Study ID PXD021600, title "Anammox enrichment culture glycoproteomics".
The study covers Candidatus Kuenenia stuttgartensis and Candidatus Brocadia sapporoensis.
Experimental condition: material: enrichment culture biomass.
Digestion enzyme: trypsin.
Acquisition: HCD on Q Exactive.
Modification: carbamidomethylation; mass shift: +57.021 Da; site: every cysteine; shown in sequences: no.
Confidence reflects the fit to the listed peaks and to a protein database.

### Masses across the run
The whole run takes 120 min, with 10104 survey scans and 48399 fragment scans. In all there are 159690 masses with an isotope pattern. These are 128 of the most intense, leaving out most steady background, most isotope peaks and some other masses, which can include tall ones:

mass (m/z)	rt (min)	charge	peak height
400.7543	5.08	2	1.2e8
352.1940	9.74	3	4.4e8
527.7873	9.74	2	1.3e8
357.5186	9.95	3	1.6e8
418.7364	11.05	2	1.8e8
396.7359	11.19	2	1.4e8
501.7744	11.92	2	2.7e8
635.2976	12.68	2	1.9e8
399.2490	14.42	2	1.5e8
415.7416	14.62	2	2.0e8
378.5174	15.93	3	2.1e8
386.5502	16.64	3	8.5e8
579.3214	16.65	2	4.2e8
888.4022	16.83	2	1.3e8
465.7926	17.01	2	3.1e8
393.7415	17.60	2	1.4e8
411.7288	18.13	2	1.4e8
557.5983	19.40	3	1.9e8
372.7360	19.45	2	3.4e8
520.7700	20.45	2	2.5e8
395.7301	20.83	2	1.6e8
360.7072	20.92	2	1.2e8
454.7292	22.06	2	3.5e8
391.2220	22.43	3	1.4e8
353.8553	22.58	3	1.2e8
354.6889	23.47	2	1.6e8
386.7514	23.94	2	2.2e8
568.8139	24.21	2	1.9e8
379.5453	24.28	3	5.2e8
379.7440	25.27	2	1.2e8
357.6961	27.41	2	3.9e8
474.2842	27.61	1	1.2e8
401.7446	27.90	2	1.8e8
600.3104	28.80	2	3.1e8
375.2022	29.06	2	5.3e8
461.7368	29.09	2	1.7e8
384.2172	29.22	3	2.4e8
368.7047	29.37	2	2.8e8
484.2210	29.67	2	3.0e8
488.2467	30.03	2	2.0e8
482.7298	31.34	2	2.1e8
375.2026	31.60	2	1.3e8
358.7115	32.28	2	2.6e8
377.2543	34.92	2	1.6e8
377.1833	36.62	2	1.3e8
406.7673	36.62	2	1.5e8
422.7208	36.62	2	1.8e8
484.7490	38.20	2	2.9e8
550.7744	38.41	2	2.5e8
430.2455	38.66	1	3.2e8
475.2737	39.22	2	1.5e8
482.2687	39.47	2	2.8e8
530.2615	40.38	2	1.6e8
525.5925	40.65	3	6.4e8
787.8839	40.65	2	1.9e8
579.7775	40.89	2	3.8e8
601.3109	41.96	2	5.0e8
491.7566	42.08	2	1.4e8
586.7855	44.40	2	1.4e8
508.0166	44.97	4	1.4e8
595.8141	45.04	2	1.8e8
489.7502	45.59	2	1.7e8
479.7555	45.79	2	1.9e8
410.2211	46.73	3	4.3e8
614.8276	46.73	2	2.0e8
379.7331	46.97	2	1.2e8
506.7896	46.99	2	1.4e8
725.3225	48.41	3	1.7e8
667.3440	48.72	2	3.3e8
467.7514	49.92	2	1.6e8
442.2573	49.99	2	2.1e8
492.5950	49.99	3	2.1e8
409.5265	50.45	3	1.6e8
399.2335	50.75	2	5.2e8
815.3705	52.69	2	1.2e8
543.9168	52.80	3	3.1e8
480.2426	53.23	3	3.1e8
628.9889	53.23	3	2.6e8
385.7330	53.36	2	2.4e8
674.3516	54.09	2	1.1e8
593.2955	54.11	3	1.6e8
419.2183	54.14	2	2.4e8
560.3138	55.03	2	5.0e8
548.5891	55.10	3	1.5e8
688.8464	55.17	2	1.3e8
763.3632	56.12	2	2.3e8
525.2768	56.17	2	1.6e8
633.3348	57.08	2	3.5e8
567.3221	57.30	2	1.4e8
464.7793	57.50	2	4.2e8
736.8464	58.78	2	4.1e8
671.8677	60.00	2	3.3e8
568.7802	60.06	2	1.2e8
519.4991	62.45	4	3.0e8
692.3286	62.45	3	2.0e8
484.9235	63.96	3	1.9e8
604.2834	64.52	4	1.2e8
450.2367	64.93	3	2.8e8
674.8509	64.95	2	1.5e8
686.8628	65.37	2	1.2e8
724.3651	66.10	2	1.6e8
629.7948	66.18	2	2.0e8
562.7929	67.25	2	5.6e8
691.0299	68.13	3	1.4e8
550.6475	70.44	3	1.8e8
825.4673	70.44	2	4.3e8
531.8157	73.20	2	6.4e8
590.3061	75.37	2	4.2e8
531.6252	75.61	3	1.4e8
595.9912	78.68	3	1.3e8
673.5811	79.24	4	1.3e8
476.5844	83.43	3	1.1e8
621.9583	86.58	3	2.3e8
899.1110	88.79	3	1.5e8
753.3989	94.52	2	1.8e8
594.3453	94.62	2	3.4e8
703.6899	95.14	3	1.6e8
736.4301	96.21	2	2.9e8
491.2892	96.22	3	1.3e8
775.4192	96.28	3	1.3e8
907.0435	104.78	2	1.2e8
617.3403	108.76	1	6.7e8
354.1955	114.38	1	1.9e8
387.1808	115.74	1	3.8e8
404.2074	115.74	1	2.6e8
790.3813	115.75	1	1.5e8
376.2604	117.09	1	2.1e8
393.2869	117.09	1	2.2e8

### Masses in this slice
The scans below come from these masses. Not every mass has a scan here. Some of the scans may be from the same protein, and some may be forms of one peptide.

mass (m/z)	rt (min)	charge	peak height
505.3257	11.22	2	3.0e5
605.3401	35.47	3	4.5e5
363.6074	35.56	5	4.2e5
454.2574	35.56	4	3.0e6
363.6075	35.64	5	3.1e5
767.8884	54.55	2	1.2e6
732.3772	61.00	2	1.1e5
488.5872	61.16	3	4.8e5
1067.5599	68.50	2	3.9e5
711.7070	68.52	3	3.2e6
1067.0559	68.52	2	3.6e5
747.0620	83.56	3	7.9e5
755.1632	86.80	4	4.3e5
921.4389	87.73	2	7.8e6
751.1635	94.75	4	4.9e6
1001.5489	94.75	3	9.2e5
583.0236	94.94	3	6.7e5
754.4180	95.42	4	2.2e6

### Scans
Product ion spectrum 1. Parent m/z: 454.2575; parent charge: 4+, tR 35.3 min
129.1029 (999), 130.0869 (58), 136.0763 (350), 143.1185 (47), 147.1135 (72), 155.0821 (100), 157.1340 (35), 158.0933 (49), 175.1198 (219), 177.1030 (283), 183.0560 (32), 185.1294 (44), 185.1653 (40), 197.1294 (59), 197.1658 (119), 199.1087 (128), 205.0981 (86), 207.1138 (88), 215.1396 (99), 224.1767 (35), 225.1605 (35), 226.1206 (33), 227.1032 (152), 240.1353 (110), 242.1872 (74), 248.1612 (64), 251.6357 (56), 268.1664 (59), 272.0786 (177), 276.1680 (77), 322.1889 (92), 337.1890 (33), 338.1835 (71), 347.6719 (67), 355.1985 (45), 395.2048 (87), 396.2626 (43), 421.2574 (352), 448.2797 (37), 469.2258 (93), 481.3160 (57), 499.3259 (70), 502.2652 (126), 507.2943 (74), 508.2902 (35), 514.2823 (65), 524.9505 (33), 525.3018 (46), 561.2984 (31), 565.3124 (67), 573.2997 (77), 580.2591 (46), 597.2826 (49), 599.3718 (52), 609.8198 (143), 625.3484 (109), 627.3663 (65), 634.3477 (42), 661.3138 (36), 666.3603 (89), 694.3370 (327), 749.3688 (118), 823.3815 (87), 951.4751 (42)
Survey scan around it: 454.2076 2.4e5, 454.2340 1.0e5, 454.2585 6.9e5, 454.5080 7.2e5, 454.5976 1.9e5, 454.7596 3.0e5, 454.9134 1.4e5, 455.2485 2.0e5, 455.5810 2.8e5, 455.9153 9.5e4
Peaks accounted for: 175.1198 -> y1, 338.1835 -> y2, 469.2258 -> y3, 597.2826 -> y4, 694.3370 -> y5, 347.6719 -> y5^2, 823.3815 -> y6, 951.4751 -> y7, 561.2984 -> y9^2, 609.8198 -> y10^2, 524.9505 -> y13^3, 242.1872 -> b2, 158.0933 -> y1-17, 580.2591 -> y4-17, 224.1767 -> b2-18, 225.1605 -> b2-17, 268.1664 -> int PGL, 337.1890 -> int PEK-18, 355.1985 -> int PEK, 396.2626 -> int KPGL, 525.3018 -> int PGLKE, 136.0763 -> Y immonium
Ranking:
#1 KLPEKPGLKEPQMYR, very strong, 99%

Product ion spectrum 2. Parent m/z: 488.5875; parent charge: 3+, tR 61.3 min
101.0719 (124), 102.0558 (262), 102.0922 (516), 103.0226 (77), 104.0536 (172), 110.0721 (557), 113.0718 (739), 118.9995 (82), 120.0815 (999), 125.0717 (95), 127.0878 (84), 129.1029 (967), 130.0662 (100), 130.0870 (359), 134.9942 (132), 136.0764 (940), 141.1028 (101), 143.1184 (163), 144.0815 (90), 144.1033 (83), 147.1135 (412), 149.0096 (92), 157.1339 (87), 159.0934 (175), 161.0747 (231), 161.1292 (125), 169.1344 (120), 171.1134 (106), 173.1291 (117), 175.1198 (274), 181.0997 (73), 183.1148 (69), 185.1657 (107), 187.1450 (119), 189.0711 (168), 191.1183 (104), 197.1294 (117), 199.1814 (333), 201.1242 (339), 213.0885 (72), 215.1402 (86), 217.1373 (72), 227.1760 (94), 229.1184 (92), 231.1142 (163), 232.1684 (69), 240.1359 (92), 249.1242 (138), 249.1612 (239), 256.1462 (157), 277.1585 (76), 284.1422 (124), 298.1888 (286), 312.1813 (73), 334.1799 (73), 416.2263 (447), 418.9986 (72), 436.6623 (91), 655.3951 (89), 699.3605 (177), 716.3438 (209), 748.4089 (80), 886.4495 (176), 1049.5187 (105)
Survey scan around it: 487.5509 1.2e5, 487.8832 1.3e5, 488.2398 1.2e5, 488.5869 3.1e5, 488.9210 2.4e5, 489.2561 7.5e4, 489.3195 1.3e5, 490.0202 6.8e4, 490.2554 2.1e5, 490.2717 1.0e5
Peaks accounted for: 161.1292 -> y1, 298.1888 -> y2, 716.3438 -> y6, 886.4495 -> y8, 1049.5187 -> y9, 189.0711 -> b2, 748.4089 -> b7, 143.1184 -> y1-18, 144.1033 -> y1-17, 284.1422 -> b3-18, 161.0747 -> a2, 334.1799 -> int IYG, 102.0558 -> E immonium, 104.0536 -> M immonium, 110.0721 -> H immonium, 136.0764 -> Y immonium
Ranking:
#1 GMIIYGLGMTEHK(me), very weak, 25%
#2 GMIIYGLGMTE(me)HK, very weak, 5%
#3 something unlisted, moderate, 70%

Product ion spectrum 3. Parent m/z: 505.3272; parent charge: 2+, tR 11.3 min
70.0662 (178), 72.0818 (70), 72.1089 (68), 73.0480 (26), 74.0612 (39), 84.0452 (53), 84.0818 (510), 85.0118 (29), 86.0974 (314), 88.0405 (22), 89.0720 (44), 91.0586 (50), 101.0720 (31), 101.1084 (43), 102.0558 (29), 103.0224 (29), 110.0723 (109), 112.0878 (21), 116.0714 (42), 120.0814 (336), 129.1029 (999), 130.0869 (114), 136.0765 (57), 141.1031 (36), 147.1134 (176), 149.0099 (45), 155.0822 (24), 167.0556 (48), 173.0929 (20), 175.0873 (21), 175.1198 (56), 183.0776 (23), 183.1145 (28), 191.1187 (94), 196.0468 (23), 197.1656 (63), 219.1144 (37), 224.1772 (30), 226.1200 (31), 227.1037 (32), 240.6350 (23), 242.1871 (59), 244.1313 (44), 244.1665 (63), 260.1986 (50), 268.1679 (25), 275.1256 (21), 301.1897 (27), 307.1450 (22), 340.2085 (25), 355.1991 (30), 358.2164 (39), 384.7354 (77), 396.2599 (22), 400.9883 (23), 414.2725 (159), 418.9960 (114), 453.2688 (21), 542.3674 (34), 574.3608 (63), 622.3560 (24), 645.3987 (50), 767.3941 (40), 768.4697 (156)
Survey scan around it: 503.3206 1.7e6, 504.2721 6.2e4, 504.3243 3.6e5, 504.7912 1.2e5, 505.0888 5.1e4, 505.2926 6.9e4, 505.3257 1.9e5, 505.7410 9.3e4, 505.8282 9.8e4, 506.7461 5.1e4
Peaks accounted for: 147.1134 -> y1, 260.1986 -> y2, 414.2725 -> y4, 542.3674 -> y5, 768.4697 -> y7, 384.7354 -> y7^2, 242.1871 -> b2, 129.1029 -> y1-18, 130.0869 -> y1-17, 396.2599 -> y4-18, 224.1772 -> b2-18, 101.1084 -> a1, 268.1679 -> int PGL, 355.1991 -> int PEK, 622.3560 -> int PEKPGL, 70.0662 -> P immonium, 84.0452 -> E-18 immonium, 84.0818 -> K-17 immonium, 86.0974 -> L/I immonium, 102.0558 -> E immonium
Ranking:
#1 KLPEKPGLK, very strong, 99%

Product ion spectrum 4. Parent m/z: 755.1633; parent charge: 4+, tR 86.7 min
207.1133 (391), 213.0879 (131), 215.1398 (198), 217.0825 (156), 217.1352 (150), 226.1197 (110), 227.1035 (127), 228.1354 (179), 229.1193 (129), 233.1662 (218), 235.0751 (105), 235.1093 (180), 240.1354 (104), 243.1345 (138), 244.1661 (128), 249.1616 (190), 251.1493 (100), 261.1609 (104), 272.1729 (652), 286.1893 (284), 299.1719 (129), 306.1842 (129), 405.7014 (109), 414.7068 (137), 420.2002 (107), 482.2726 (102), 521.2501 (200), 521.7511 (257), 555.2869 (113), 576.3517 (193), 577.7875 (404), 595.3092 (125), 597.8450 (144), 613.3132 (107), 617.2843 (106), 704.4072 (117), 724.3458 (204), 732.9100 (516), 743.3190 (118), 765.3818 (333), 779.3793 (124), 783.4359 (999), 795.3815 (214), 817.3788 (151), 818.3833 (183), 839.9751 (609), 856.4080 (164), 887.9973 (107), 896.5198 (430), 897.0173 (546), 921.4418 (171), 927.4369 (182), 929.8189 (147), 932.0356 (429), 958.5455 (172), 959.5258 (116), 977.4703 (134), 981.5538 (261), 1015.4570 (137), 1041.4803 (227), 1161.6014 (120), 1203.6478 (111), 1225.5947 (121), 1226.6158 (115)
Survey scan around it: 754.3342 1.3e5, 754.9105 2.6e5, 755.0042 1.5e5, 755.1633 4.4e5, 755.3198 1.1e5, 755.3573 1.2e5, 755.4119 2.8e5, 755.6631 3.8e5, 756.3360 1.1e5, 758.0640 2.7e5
Peaks accounted for: 981.5538 -> y9, 597.8450 -> y11^2, 704.4072 -> y13^2, 732.9100 -> y14^2, 783.4359 -> y15^2, 839.9751 -> y16^2, 896.5198 -> y17^2, 932.0356 -> y18^2, 743.3190 -> b8, 856.4080 -> b9, 927.4369 -> b10, 1041.4803 -> b11, 521.2501 -> b11^2, 577.7875 -> b12^2, 1225.5947 -> b13, 613.3132 -> b13^2, 482.2726 -> y4-17, 887.9973 -> y17-17^2, 1161.6014 -> b13-64, 299.1719 -> int LAN, 521.7511 -> b11^2+i, 897.0173 -> y17^2+i
Ranking:
#1 AGSHGVM(ox)SLANLALITGNVGRPNTGINPLR via the M+1 peak, strong, 85%
#2 something unlisted, very weak, 15%

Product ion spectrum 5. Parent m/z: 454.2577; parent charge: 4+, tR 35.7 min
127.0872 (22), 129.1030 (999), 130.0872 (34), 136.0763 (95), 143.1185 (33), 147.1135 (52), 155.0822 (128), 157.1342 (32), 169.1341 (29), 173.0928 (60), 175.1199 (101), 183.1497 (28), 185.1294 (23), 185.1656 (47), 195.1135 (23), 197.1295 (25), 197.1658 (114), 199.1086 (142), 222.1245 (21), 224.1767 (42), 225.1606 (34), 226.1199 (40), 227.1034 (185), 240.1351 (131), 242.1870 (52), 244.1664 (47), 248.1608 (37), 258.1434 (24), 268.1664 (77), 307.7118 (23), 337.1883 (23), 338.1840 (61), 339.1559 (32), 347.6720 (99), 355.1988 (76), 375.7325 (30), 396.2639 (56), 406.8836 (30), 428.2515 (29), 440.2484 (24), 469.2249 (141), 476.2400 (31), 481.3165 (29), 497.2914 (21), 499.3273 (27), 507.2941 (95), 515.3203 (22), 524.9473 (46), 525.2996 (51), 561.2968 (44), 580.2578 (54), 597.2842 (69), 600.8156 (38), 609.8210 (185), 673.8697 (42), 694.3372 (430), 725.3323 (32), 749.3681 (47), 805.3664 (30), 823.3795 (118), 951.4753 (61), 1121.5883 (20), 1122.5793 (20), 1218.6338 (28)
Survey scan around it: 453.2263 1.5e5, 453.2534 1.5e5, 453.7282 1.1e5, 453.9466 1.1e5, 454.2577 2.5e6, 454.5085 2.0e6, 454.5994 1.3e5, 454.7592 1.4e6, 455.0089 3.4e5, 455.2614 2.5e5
Same precursor as scan 1 and at about the same time. The peaks in common include that scan's y4, y5, y5^2, y6, y7, y9^2, y10^2 and y13^3.
Peaks accounted for: 175.1199 -> y1, 338.1840 -> y2, 469.2249 -> y3, 597.2842 -> y4, 694.3372 -> y5, 347.6720 -> y5^2, 823.3795 -> y6, 951.4753 -> y7, 476.2400 -> y7^2, 1121.5883 -> y9, 561.2968 -> y9^2, 1218.6338 -> y10, 609.8210 -> y10^2, 406.8836 -> y10^3, 673.8697 -> y11^2, 524.9473 -> y13^3, 242.1870 -> b2, 375.7325 -> b7^2, 580.2578 -> y4-17, 339.1559 -> y5-17^2, 805.3664 -> y6-18, 600.8156 -> y10-18^2, 224.1767 -> b2-18, 225.1606 -> b2-17, 268.1664 -> int PGL, 337.1883 -> int PEK-18, 355.1988 -> int PEK, 396.2639 -> int KPGL, 428.2515 -> int GLKE, 136.0763 -> Y immonium
Ranking:
#1 KLPEKPGLKEPQMYR, very strong, 99%

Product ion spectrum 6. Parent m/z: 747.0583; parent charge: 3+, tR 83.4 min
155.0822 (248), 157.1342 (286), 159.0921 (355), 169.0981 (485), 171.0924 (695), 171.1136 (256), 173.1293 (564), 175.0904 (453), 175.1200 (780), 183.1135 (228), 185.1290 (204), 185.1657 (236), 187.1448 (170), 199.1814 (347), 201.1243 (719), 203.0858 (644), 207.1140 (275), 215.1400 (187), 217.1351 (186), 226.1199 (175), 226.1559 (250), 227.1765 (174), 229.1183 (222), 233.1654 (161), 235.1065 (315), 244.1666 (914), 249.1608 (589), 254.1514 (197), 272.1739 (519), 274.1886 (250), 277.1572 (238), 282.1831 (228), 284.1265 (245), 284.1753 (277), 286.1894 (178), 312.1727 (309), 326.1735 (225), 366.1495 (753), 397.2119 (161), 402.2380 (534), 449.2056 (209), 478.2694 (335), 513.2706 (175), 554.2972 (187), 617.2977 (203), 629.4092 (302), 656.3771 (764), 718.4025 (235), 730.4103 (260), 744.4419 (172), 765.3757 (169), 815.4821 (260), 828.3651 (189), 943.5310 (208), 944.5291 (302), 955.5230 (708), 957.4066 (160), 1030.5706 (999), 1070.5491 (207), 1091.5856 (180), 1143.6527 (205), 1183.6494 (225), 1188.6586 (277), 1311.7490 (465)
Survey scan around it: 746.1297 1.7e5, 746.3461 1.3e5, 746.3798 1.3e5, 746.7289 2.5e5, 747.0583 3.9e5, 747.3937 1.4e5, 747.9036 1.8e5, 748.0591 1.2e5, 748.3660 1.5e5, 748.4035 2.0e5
Peaks accounted for: 175.1200 -> y1, 274.1886 -> y2, 629.4092 -> y5, 744.4419 -> y6, 815.4821 -> y7, 943.5310 -> y8, 1030.5706 -> y9, 1143.6527 -> y10, 1311.7490 -> y12, 656.3771 -> y12^2, 203.0858 -> b2, 366.1495 -> b3, 175.0904 -> a2, 282.1831 -> int PAI, 284.1265 -> int DPA, 397.2119 -> int DPAI, 449.2056 -> int IGYD, 944.5291 -> y8+i
Ranking:
#1 AMYIIGYDPAISQADINKVR via the M+1 peak, very strong, 99%

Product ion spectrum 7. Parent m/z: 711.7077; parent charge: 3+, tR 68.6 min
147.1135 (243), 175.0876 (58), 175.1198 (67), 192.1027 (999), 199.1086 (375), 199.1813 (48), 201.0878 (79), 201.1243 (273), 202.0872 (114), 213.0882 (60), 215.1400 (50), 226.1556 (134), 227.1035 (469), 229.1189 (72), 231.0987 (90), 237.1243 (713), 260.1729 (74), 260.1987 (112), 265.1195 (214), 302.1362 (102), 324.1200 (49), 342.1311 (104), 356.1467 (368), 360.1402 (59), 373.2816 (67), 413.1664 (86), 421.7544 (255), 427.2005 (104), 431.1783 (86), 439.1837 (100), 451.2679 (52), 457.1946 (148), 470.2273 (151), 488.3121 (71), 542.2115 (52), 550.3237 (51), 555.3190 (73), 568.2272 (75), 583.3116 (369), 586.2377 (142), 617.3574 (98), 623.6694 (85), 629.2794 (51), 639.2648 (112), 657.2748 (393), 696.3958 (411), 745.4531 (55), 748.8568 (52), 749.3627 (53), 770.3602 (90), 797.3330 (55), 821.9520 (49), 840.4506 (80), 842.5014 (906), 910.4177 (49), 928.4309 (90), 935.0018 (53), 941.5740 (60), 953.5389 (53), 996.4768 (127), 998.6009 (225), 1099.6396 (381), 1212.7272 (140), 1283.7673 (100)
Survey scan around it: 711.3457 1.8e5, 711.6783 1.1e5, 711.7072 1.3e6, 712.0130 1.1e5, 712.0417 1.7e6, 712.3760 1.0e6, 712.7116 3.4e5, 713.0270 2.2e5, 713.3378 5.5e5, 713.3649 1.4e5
Peaks accounted for: 147.1135 -> y1, 260.1987 -> y2, 373.2816 -> y3, 488.3121 -> y4, 617.3574 -> y5, 745.4531 -> y6, 842.5014 -> y7, 421.7544 -> y7^2, 941.5740 -> y8, 998.6009 -> y9, 1099.6396 -> y10, 550.3237 -> y10^2, 1212.7272 -> y11, 1283.7673 -> y12, 821.9520 -> y15^2, 935.0018 -> y17^2, 623.6694 -> y17^3, 265.1195 -> b2, 237.1243 -> a2, 302.1362 -> int TEA, 342.1311 -> int EET-18, 356.1467 -> int PEE, 360.1402 -> int EET, 431.1783 -> int ETEA, 457.1946 -> int TPEE, 470.2273 -> int PKED, 583.3116 -> int PKEDI, 586.2377 -> int PEETE, 657.2748 -> int PEETEA, 696.3958 -> int PKEDII
Ranking:
#1 YTPEETEAITGVPKEDIIK, very strong, 99%

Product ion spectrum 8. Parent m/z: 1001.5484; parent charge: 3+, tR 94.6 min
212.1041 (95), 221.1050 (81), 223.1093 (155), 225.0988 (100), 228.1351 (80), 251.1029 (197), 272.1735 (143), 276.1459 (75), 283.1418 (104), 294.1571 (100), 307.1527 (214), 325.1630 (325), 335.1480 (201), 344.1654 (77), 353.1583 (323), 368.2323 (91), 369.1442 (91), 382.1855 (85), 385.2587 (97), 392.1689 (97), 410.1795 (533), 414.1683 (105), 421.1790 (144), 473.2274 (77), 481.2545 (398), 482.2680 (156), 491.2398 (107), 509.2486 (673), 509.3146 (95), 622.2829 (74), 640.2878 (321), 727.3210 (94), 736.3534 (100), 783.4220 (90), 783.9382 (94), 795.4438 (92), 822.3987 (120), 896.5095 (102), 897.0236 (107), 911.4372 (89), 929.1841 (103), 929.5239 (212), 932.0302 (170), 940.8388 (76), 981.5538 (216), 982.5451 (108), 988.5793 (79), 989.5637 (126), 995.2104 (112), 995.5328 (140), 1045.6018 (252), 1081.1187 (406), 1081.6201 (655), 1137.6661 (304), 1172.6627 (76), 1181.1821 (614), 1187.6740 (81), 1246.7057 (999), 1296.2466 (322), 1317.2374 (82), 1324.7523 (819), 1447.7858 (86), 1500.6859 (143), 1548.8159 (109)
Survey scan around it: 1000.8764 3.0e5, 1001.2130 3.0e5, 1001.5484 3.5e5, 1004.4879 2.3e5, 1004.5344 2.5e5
Peaks accounted for: 385.2587 -> y3, 981.5538 -> y9, 1137.6661 -> y10, 783.4220 -> y15^2, 896.5095 -> y17^2, 932.0302 -> y18^2, 988.5793 -> y19^2, 1045.6018 -> y20^2, 1081.1187 -> y21^2, 1181.1821 -> y23^2, 1246.7057 -> y24^2, 1296.2466 -> y25^2, 1324.7523 -> y26^2, 929.1841 -> y27^3, 353.1583 -> b4, 410.1795 -> b5, 509.2486 -> b6, 640.2878 -> b7, 727.3210 -> b8, 911.4372 -> b10, 368.2323 -> y3-17, 482.2680 -> y4-17, 1447.7858 -> y14-17, 1548.8159 -> y15-17, 1172.6627 -> y23-17^2, 335.1480 -> b4-18, 392.1689 -> b5-18, 491.2398 -> b6-18, 622.2829 -> b7-18, 822.3987 -> b9-18, 325.1630 -> a4, 382.1855 -> a5, 481.2545 -> a6, 995.2104 -> p-17^3, 212.1041 -> int PN, 225.0988 -> int SH, 228.1351 -> int NL, 294.1571 -> int HGV, 929.5239 -> y27^3+i, 1081.6201 -> y21^2+i
Ranking:
#1 AGSHGVMSLANLALITGNVGRPNTGINPLR via the M+2 peak, strong, 90%

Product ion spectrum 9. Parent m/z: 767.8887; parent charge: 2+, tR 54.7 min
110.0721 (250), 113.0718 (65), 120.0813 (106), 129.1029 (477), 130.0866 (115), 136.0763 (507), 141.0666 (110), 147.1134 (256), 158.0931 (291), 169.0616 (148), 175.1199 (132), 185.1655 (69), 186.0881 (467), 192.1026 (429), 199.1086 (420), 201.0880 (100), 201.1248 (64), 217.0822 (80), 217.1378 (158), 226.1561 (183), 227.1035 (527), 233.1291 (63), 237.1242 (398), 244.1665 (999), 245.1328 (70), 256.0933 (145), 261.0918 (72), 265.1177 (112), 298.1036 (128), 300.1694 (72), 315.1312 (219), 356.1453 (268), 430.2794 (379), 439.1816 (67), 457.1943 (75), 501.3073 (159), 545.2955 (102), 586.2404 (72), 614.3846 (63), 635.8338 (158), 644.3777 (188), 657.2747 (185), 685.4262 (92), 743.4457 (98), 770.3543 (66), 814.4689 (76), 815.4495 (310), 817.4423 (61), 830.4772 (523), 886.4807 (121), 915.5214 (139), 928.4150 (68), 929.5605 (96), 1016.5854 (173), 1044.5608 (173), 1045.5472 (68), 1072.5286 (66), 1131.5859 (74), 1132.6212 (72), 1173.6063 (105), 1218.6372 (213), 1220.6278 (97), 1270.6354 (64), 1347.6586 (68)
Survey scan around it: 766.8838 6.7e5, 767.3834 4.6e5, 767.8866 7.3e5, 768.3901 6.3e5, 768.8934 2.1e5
Against scan 7, this peptide measures about 598.34 Da lighter. The peaks in common include scan 7's b2 and y1. Shifted by that mass, divided by the ion's charge: that scan's y7 to 244.1665 (y2 here), y10 to 501.3073 (y5 here), y11 to 614.3846 (y6 here), y12 to 685.4262 (y7 here), y17^2 to 635.8338 (y12^2 here).
Peaks accounted for: 147.1134 -> y1, 244.1665 -> y2, 501.3073 -> y5, 614.3846 -> y6, 685.4262 -> y7, 814.4689 -> y8, 915.5214 -> y9, 1044.5608 -> y10, 1173.6063 -> y11, 635.8338 -> y12^2, 265.1177 -> b2, 129.1029 -> y1-18, 130.0866 -> y1-17, 226.1561 -> y2-18, 237.1242 -> a2, 356.1453 -> int PEE, 457.1943 -> int TPEE, 586.2404 -> int PEETE, 657.2747 -> int PEETEA, 136.0763 -> Y immonium
Ranking:
#1 YTPEETEAITGVPK, very strong, 99%

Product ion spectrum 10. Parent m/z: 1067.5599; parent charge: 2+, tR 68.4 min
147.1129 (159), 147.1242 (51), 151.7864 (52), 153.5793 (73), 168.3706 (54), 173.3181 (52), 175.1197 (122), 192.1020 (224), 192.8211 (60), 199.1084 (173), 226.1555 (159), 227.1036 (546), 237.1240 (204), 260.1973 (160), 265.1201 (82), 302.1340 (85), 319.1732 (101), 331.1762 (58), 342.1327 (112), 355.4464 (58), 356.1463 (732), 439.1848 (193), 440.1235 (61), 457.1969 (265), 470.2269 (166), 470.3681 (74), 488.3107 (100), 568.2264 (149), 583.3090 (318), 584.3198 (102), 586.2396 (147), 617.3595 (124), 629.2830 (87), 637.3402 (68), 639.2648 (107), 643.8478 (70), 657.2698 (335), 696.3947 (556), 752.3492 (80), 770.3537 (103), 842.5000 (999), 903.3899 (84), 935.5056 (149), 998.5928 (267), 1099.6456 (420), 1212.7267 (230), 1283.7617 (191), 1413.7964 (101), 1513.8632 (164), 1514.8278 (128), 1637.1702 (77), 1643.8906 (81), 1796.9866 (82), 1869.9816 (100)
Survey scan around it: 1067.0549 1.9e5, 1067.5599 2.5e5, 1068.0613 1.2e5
Peaks accounted for: 147.1129 -> y1, 260.1973 -> y2, 488.3107 -> y4, 617.3595 -> y5, 842.5000 -> y7, 998.5928 -> y9, 1099.6456 -> y10, 1212.7267 -> y11, 1283.7617 -> y12, 1513.8632 -> y14, 265.1201 -> b2, 903.3899 -> b8-18, 237.1240 -> a2, 302.1340 -> int TEA, 356.1463 -> int PEE, 457.1969 -> int TPEE, 470.2269 -> int PKED, 583.3090 -> int PKEDI, 586.2396 -> int PEETE, 696.3947 -> int PKEDII
Ranking:
#1 YTPEETEAITGVPKEDIIK via the M+1 peak, very strong, 99%

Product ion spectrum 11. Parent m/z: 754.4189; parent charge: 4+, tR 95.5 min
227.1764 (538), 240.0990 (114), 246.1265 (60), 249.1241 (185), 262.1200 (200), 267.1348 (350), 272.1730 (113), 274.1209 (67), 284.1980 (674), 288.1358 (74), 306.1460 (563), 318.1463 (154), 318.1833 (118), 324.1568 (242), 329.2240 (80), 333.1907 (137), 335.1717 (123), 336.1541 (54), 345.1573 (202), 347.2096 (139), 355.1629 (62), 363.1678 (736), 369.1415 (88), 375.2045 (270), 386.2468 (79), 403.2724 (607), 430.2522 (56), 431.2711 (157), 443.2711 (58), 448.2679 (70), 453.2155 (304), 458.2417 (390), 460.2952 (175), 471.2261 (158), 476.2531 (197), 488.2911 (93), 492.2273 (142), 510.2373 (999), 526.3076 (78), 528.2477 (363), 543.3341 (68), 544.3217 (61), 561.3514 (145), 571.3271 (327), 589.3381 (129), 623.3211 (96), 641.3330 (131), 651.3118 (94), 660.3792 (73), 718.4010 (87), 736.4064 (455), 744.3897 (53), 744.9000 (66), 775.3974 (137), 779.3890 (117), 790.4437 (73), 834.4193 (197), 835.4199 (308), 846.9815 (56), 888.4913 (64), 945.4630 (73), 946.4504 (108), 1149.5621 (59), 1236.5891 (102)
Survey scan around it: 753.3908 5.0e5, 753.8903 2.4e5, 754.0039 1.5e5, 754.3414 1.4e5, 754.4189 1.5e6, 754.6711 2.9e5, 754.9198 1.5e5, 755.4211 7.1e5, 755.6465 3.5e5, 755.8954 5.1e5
Peaks accounted for: no ion series assigned
Ranking: none found

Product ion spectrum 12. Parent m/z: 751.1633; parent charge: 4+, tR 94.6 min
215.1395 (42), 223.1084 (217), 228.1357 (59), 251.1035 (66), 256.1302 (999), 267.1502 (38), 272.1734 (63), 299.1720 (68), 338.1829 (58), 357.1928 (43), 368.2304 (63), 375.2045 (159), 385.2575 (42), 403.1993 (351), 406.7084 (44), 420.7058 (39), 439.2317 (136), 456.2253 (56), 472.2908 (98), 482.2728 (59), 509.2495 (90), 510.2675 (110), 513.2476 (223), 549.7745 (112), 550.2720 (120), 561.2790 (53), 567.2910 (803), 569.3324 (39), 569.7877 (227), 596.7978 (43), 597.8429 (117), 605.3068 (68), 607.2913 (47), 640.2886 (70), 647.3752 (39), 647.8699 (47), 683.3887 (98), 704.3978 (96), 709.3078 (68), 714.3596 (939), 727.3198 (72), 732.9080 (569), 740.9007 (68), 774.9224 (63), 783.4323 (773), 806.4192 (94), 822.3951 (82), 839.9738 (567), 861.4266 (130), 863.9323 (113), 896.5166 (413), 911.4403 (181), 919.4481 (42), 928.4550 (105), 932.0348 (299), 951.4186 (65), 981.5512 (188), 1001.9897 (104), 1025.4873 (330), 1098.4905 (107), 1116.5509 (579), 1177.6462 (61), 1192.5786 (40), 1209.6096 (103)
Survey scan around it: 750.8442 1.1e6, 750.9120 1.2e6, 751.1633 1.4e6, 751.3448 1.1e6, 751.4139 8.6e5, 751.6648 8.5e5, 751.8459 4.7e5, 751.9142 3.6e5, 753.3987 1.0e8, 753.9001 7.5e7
Peaks accounted for: 385.2575 -> y3, 981.5512 -> y9, 569.3324 -> y10^2, 597.8429 -> y11^2, 647.3752 -> y12^2, 704.3978 -> y13^2, 732.9080 -> y14^2, 783.4323 -> y15^2, 839.9738 -> y16^2, 896.5166 -> y17^2, 932.0348 -> y18^2, 509.2495 -> b6, 640.2886 -> b7, 727.3198 -> b8, 420.7058 -> b9^2, 911.4403 -> b10, 456.2253 -> b10^2, 1025.4873 -> b11, 513.2476 -> b11^2, 569.7877 -> b12^2, 1209.6096 -> b13, 605.3068 -> b13^2, 368.2304 -> y3-17, 482.2728 -> y4-17, 1177.6462 -> y11-17, 774.9224 -> y15-17^2, 709.3078 -> b8-18, 822.3951 -> b9-18, 561.2790 -> b12-17^2, 1192.5786 -> b13-17, 596.7978 -> b13-17^2, 215.1395 -> int IT, 228.1357 -> int NL, 299.1720 -> int LAN, 403.1993 -> int MSLA
Ranking:
#1 AGSHGVMSLANLALITGNVGRPNTGINPLR via the M+1 peak, very strong, 99%

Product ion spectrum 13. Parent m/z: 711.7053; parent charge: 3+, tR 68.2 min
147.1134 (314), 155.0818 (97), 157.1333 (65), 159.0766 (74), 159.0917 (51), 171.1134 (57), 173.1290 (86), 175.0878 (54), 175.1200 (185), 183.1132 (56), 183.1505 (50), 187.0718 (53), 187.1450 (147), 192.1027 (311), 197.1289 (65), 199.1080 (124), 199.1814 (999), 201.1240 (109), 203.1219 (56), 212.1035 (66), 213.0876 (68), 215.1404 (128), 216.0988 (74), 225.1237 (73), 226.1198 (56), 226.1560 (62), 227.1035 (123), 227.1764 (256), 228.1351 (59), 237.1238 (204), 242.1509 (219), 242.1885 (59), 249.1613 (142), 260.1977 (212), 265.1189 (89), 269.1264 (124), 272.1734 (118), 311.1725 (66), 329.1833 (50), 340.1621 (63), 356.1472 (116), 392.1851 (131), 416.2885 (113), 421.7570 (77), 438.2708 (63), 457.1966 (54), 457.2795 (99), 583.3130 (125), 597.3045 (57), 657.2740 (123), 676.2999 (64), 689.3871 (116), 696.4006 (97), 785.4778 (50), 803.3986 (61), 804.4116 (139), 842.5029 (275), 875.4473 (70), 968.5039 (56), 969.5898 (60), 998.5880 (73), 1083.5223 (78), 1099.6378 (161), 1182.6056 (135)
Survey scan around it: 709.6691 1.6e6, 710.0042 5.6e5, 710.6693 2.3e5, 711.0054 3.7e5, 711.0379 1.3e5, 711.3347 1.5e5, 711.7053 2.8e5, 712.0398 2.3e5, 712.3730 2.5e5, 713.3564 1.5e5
Same precursor as scan 7 and at about the same time. Recurring here: that scan's b2, y1, y2, y7, y7^2, y9 and y10.
Peaks accounted for: 147.1134 -> y1, 260.1977 -> y2, 187.1450 -> y3^2, 842.5029 -> y7, 421.7570 -> y7^2, 998.5880 -> y9, 1099.6378 -> y10, 265.1189 -> b2, 242.1885 -> y2-18, 237.1238 -> a2, 356.1472 -> int PEE, 457.1966 -> int TPEE, 583.3130 -> int PKEDI, 657.2740 -> int PEETEA
Ranking:
#1 YTPEETEAITGVPKEDIIK, strong, 90%

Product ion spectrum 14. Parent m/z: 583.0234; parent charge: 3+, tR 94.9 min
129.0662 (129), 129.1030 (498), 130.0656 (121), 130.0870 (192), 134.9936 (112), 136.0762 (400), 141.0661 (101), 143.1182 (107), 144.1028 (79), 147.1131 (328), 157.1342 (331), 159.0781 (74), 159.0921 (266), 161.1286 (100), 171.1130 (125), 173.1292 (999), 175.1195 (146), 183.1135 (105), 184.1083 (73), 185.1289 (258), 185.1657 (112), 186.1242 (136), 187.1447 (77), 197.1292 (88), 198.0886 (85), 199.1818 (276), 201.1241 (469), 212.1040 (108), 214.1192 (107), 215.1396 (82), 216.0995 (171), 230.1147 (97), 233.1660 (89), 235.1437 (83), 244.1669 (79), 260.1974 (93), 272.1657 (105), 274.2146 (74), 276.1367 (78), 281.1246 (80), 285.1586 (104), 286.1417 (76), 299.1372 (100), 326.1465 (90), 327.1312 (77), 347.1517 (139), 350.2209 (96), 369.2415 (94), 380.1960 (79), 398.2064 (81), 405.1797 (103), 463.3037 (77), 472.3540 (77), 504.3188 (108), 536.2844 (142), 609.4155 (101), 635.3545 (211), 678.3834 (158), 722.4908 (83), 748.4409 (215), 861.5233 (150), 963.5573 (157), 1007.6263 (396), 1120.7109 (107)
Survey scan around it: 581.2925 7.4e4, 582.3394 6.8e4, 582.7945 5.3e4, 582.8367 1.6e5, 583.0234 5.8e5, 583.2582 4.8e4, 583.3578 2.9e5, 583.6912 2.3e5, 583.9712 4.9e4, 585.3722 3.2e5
Peaks accounted for: 147.1131 -> y1, 260.1974 -> y2, 187.1447 -> y3^2, 472.3540 -> y4, 609.4155 -> y5, 722.4908 -> y6, 1007.6263 -> y9, 504.3188 -> y9^2, 1120.7109 -> y10, 129.0662 -> b2, 230.1147 -> b3, 129.1030 -> y1-18, 130.0870 -> y1-17, 212.1040 -> b3-18, 326.1465 -> b4-18, 327.1312 -> b4-17, 285.1586 -> int NVA, 286.1417 -> int IN(deam)G, 350.2209 -> int LHV, 463.3037 -> int LLHV
Ranking:
#1 AGTNVALIN(deam)GLLHVIIK, strong, 90%

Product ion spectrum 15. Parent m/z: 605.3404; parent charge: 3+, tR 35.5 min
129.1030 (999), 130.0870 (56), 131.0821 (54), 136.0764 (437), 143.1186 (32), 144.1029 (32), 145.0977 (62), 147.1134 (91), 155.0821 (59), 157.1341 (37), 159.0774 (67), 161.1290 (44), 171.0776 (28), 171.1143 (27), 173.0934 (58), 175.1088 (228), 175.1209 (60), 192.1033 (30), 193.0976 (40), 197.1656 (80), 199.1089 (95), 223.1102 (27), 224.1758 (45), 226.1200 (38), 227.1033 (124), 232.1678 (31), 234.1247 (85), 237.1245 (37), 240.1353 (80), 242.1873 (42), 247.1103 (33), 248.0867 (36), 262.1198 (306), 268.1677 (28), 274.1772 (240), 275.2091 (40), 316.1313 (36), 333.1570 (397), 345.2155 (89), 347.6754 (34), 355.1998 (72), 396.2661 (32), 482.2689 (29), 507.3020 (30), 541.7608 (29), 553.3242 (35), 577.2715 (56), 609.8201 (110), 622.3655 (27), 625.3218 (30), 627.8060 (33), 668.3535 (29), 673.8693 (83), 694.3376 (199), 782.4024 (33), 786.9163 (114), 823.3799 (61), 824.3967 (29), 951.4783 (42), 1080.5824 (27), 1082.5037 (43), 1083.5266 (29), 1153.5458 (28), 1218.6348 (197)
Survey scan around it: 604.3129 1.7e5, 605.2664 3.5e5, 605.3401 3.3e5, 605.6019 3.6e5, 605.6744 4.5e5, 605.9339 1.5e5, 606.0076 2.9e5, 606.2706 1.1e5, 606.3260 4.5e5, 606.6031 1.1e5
The same neutral mass as scan 1, at another charge and at about the same time. The peaks in common include scan 1's b2, y1, y5, y5^2, y6, y7 and y10^2.
Peaks accounted for: 175.1209 -> y1, 694.3376 -> y5, 347.6754 -> y5^2, 823.3799 -> y6, 951.4783 -> y7, 1218.6348 -> y10, 609.8201 -> y10^2, 673.8693 -> y11^2, 786.9163 -> y13^2, 242.1873 -> b2, 224.1758 -> b2-18, 268.1677 -> int PGL, 355.1998 -> int PEK, 136.0764 -> Y immonium
Ranking:
#1 KLPEKPGLKEPQMYR, very strong, 99%

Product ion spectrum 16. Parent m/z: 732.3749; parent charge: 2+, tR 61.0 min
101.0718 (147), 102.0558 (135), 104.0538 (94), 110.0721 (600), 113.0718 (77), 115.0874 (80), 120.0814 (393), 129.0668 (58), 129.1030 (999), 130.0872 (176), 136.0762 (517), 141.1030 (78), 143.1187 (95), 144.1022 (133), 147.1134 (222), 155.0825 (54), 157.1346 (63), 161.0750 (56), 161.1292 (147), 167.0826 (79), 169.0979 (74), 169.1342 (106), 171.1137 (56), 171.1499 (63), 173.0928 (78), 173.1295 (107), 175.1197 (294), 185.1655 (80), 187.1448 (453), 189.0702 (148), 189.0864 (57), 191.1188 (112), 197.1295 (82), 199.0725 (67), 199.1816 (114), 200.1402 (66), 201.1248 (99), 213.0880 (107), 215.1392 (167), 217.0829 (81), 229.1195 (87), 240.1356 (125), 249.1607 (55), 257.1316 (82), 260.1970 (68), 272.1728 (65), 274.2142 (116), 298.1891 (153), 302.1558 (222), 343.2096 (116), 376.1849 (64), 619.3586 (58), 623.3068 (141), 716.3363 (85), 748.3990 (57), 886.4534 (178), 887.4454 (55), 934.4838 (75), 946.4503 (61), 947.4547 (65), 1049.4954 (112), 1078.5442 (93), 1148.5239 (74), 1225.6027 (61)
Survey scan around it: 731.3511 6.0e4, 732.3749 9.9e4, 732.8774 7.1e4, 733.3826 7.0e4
Peaks accounted for: 161.1292 -> y1, 298.1891 -> y2, 716.3363 -> y6, 886.4534 -> y8, 1049.4954 -> y9, 189.0702 -> b2, 302.1558 -> b3, 748.3990 -> b7, 143.1187 -> y1-18, 144.1022 -> y1-17, 161.0750 -> a2, 102.0558 -> E immonium, 104.0538 -> M immonium, 110.0721 -> H immonium, 136.0762 -> Y immonium
Ranking:
#1 GMIIYGLGMTEHK(me), very weak, 35%
#2 GMIIYGLGMTE(me)HK, very weak, 15%
#3 something unlisted, weak, 50%

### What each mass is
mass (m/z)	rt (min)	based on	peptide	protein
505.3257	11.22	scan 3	KLPEKPGLK	Formate dehydrogenase (A0A2C9CJD0)
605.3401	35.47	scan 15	KLPEKPGLKEPQMYR	Formate dehydrogenase (A0A2C9CJD0)
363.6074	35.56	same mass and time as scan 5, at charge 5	KLPEKPGLKEPQMYR	Formate dehydrogenase (A0A2C9CJD0)
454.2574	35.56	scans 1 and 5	KLPEKPGLKEPQMYR	Formate dehydrogenase (A0A2C9CJD0)
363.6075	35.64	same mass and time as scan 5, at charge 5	KLPEKPGLKEPQMYR	Formate dehydrogenase (A0A2C9CJD0)
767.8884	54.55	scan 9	YTPEETEAITGVPK	Formate dehydrogenase (A0A2C9CJD0)
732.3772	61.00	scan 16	GMIIYGLGMTEHK(me) (only a guess)	Formate dehydrogenase (A0A2C9CJD0), if the peptide is right
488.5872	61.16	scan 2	GMIIYGLGMTEHK(me) (only a guess)	Formate dehydrogenase (A0A2C9CJD0), if the peptide is right
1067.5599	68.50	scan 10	YTPEETEAITGVPKEDIIK via the M+1 peak	Formate dehydrogenase (A0A2C9CJD0)
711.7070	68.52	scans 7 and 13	YTPEETEAITGVPKEDIIK	Formate dehydrogenase (A0A2C9CJD0)
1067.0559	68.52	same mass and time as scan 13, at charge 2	YTPEETEAITGVPKEDIIK	Formate dehydrogenase (A0A2C9CJD0)
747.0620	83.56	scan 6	AMYIIGYDPAISQADINKVR via the M+1 peak	Formate dehydrogenase (A0A2C9CJD0)
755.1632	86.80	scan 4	AGSHGVM(ox)SLANLALITGNVGRPNTGINPLR via the M+1 peak	Formate dehydrogenase (A0A2C9CJD0)
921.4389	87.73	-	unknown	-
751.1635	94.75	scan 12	AGSHGVMSLANLALITGNVGRPNTGINPLR via the M+1 peak	Formate dehydrogenase (A0A2C9CJD0)
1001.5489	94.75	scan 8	AGSHGVMSLANLALITGNVGRPNTGINPLR via the M+2 peak	Formate dehydrogenase (A0A2C9CJD0)
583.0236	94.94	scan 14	AGTNVALIN(deam)GLLHVIIK	Formate dehydrogenase (A0A2C9CJD0)
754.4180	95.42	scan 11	unknown	-

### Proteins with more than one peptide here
- Scans 1, 3, 4, 5, 6, 7, 8, 9, 10, 12, 13, 14 and 15: 7 peptides of Formate dehydrogenase (fdhA_2, A0A2C9CJD0, Kuenenia stuttgartiensis). These scans cover residues 434-450, 476-494, 518-547, 588-602 and 611-630 of its 896 residues. Scans 2 and 16 may belong here too.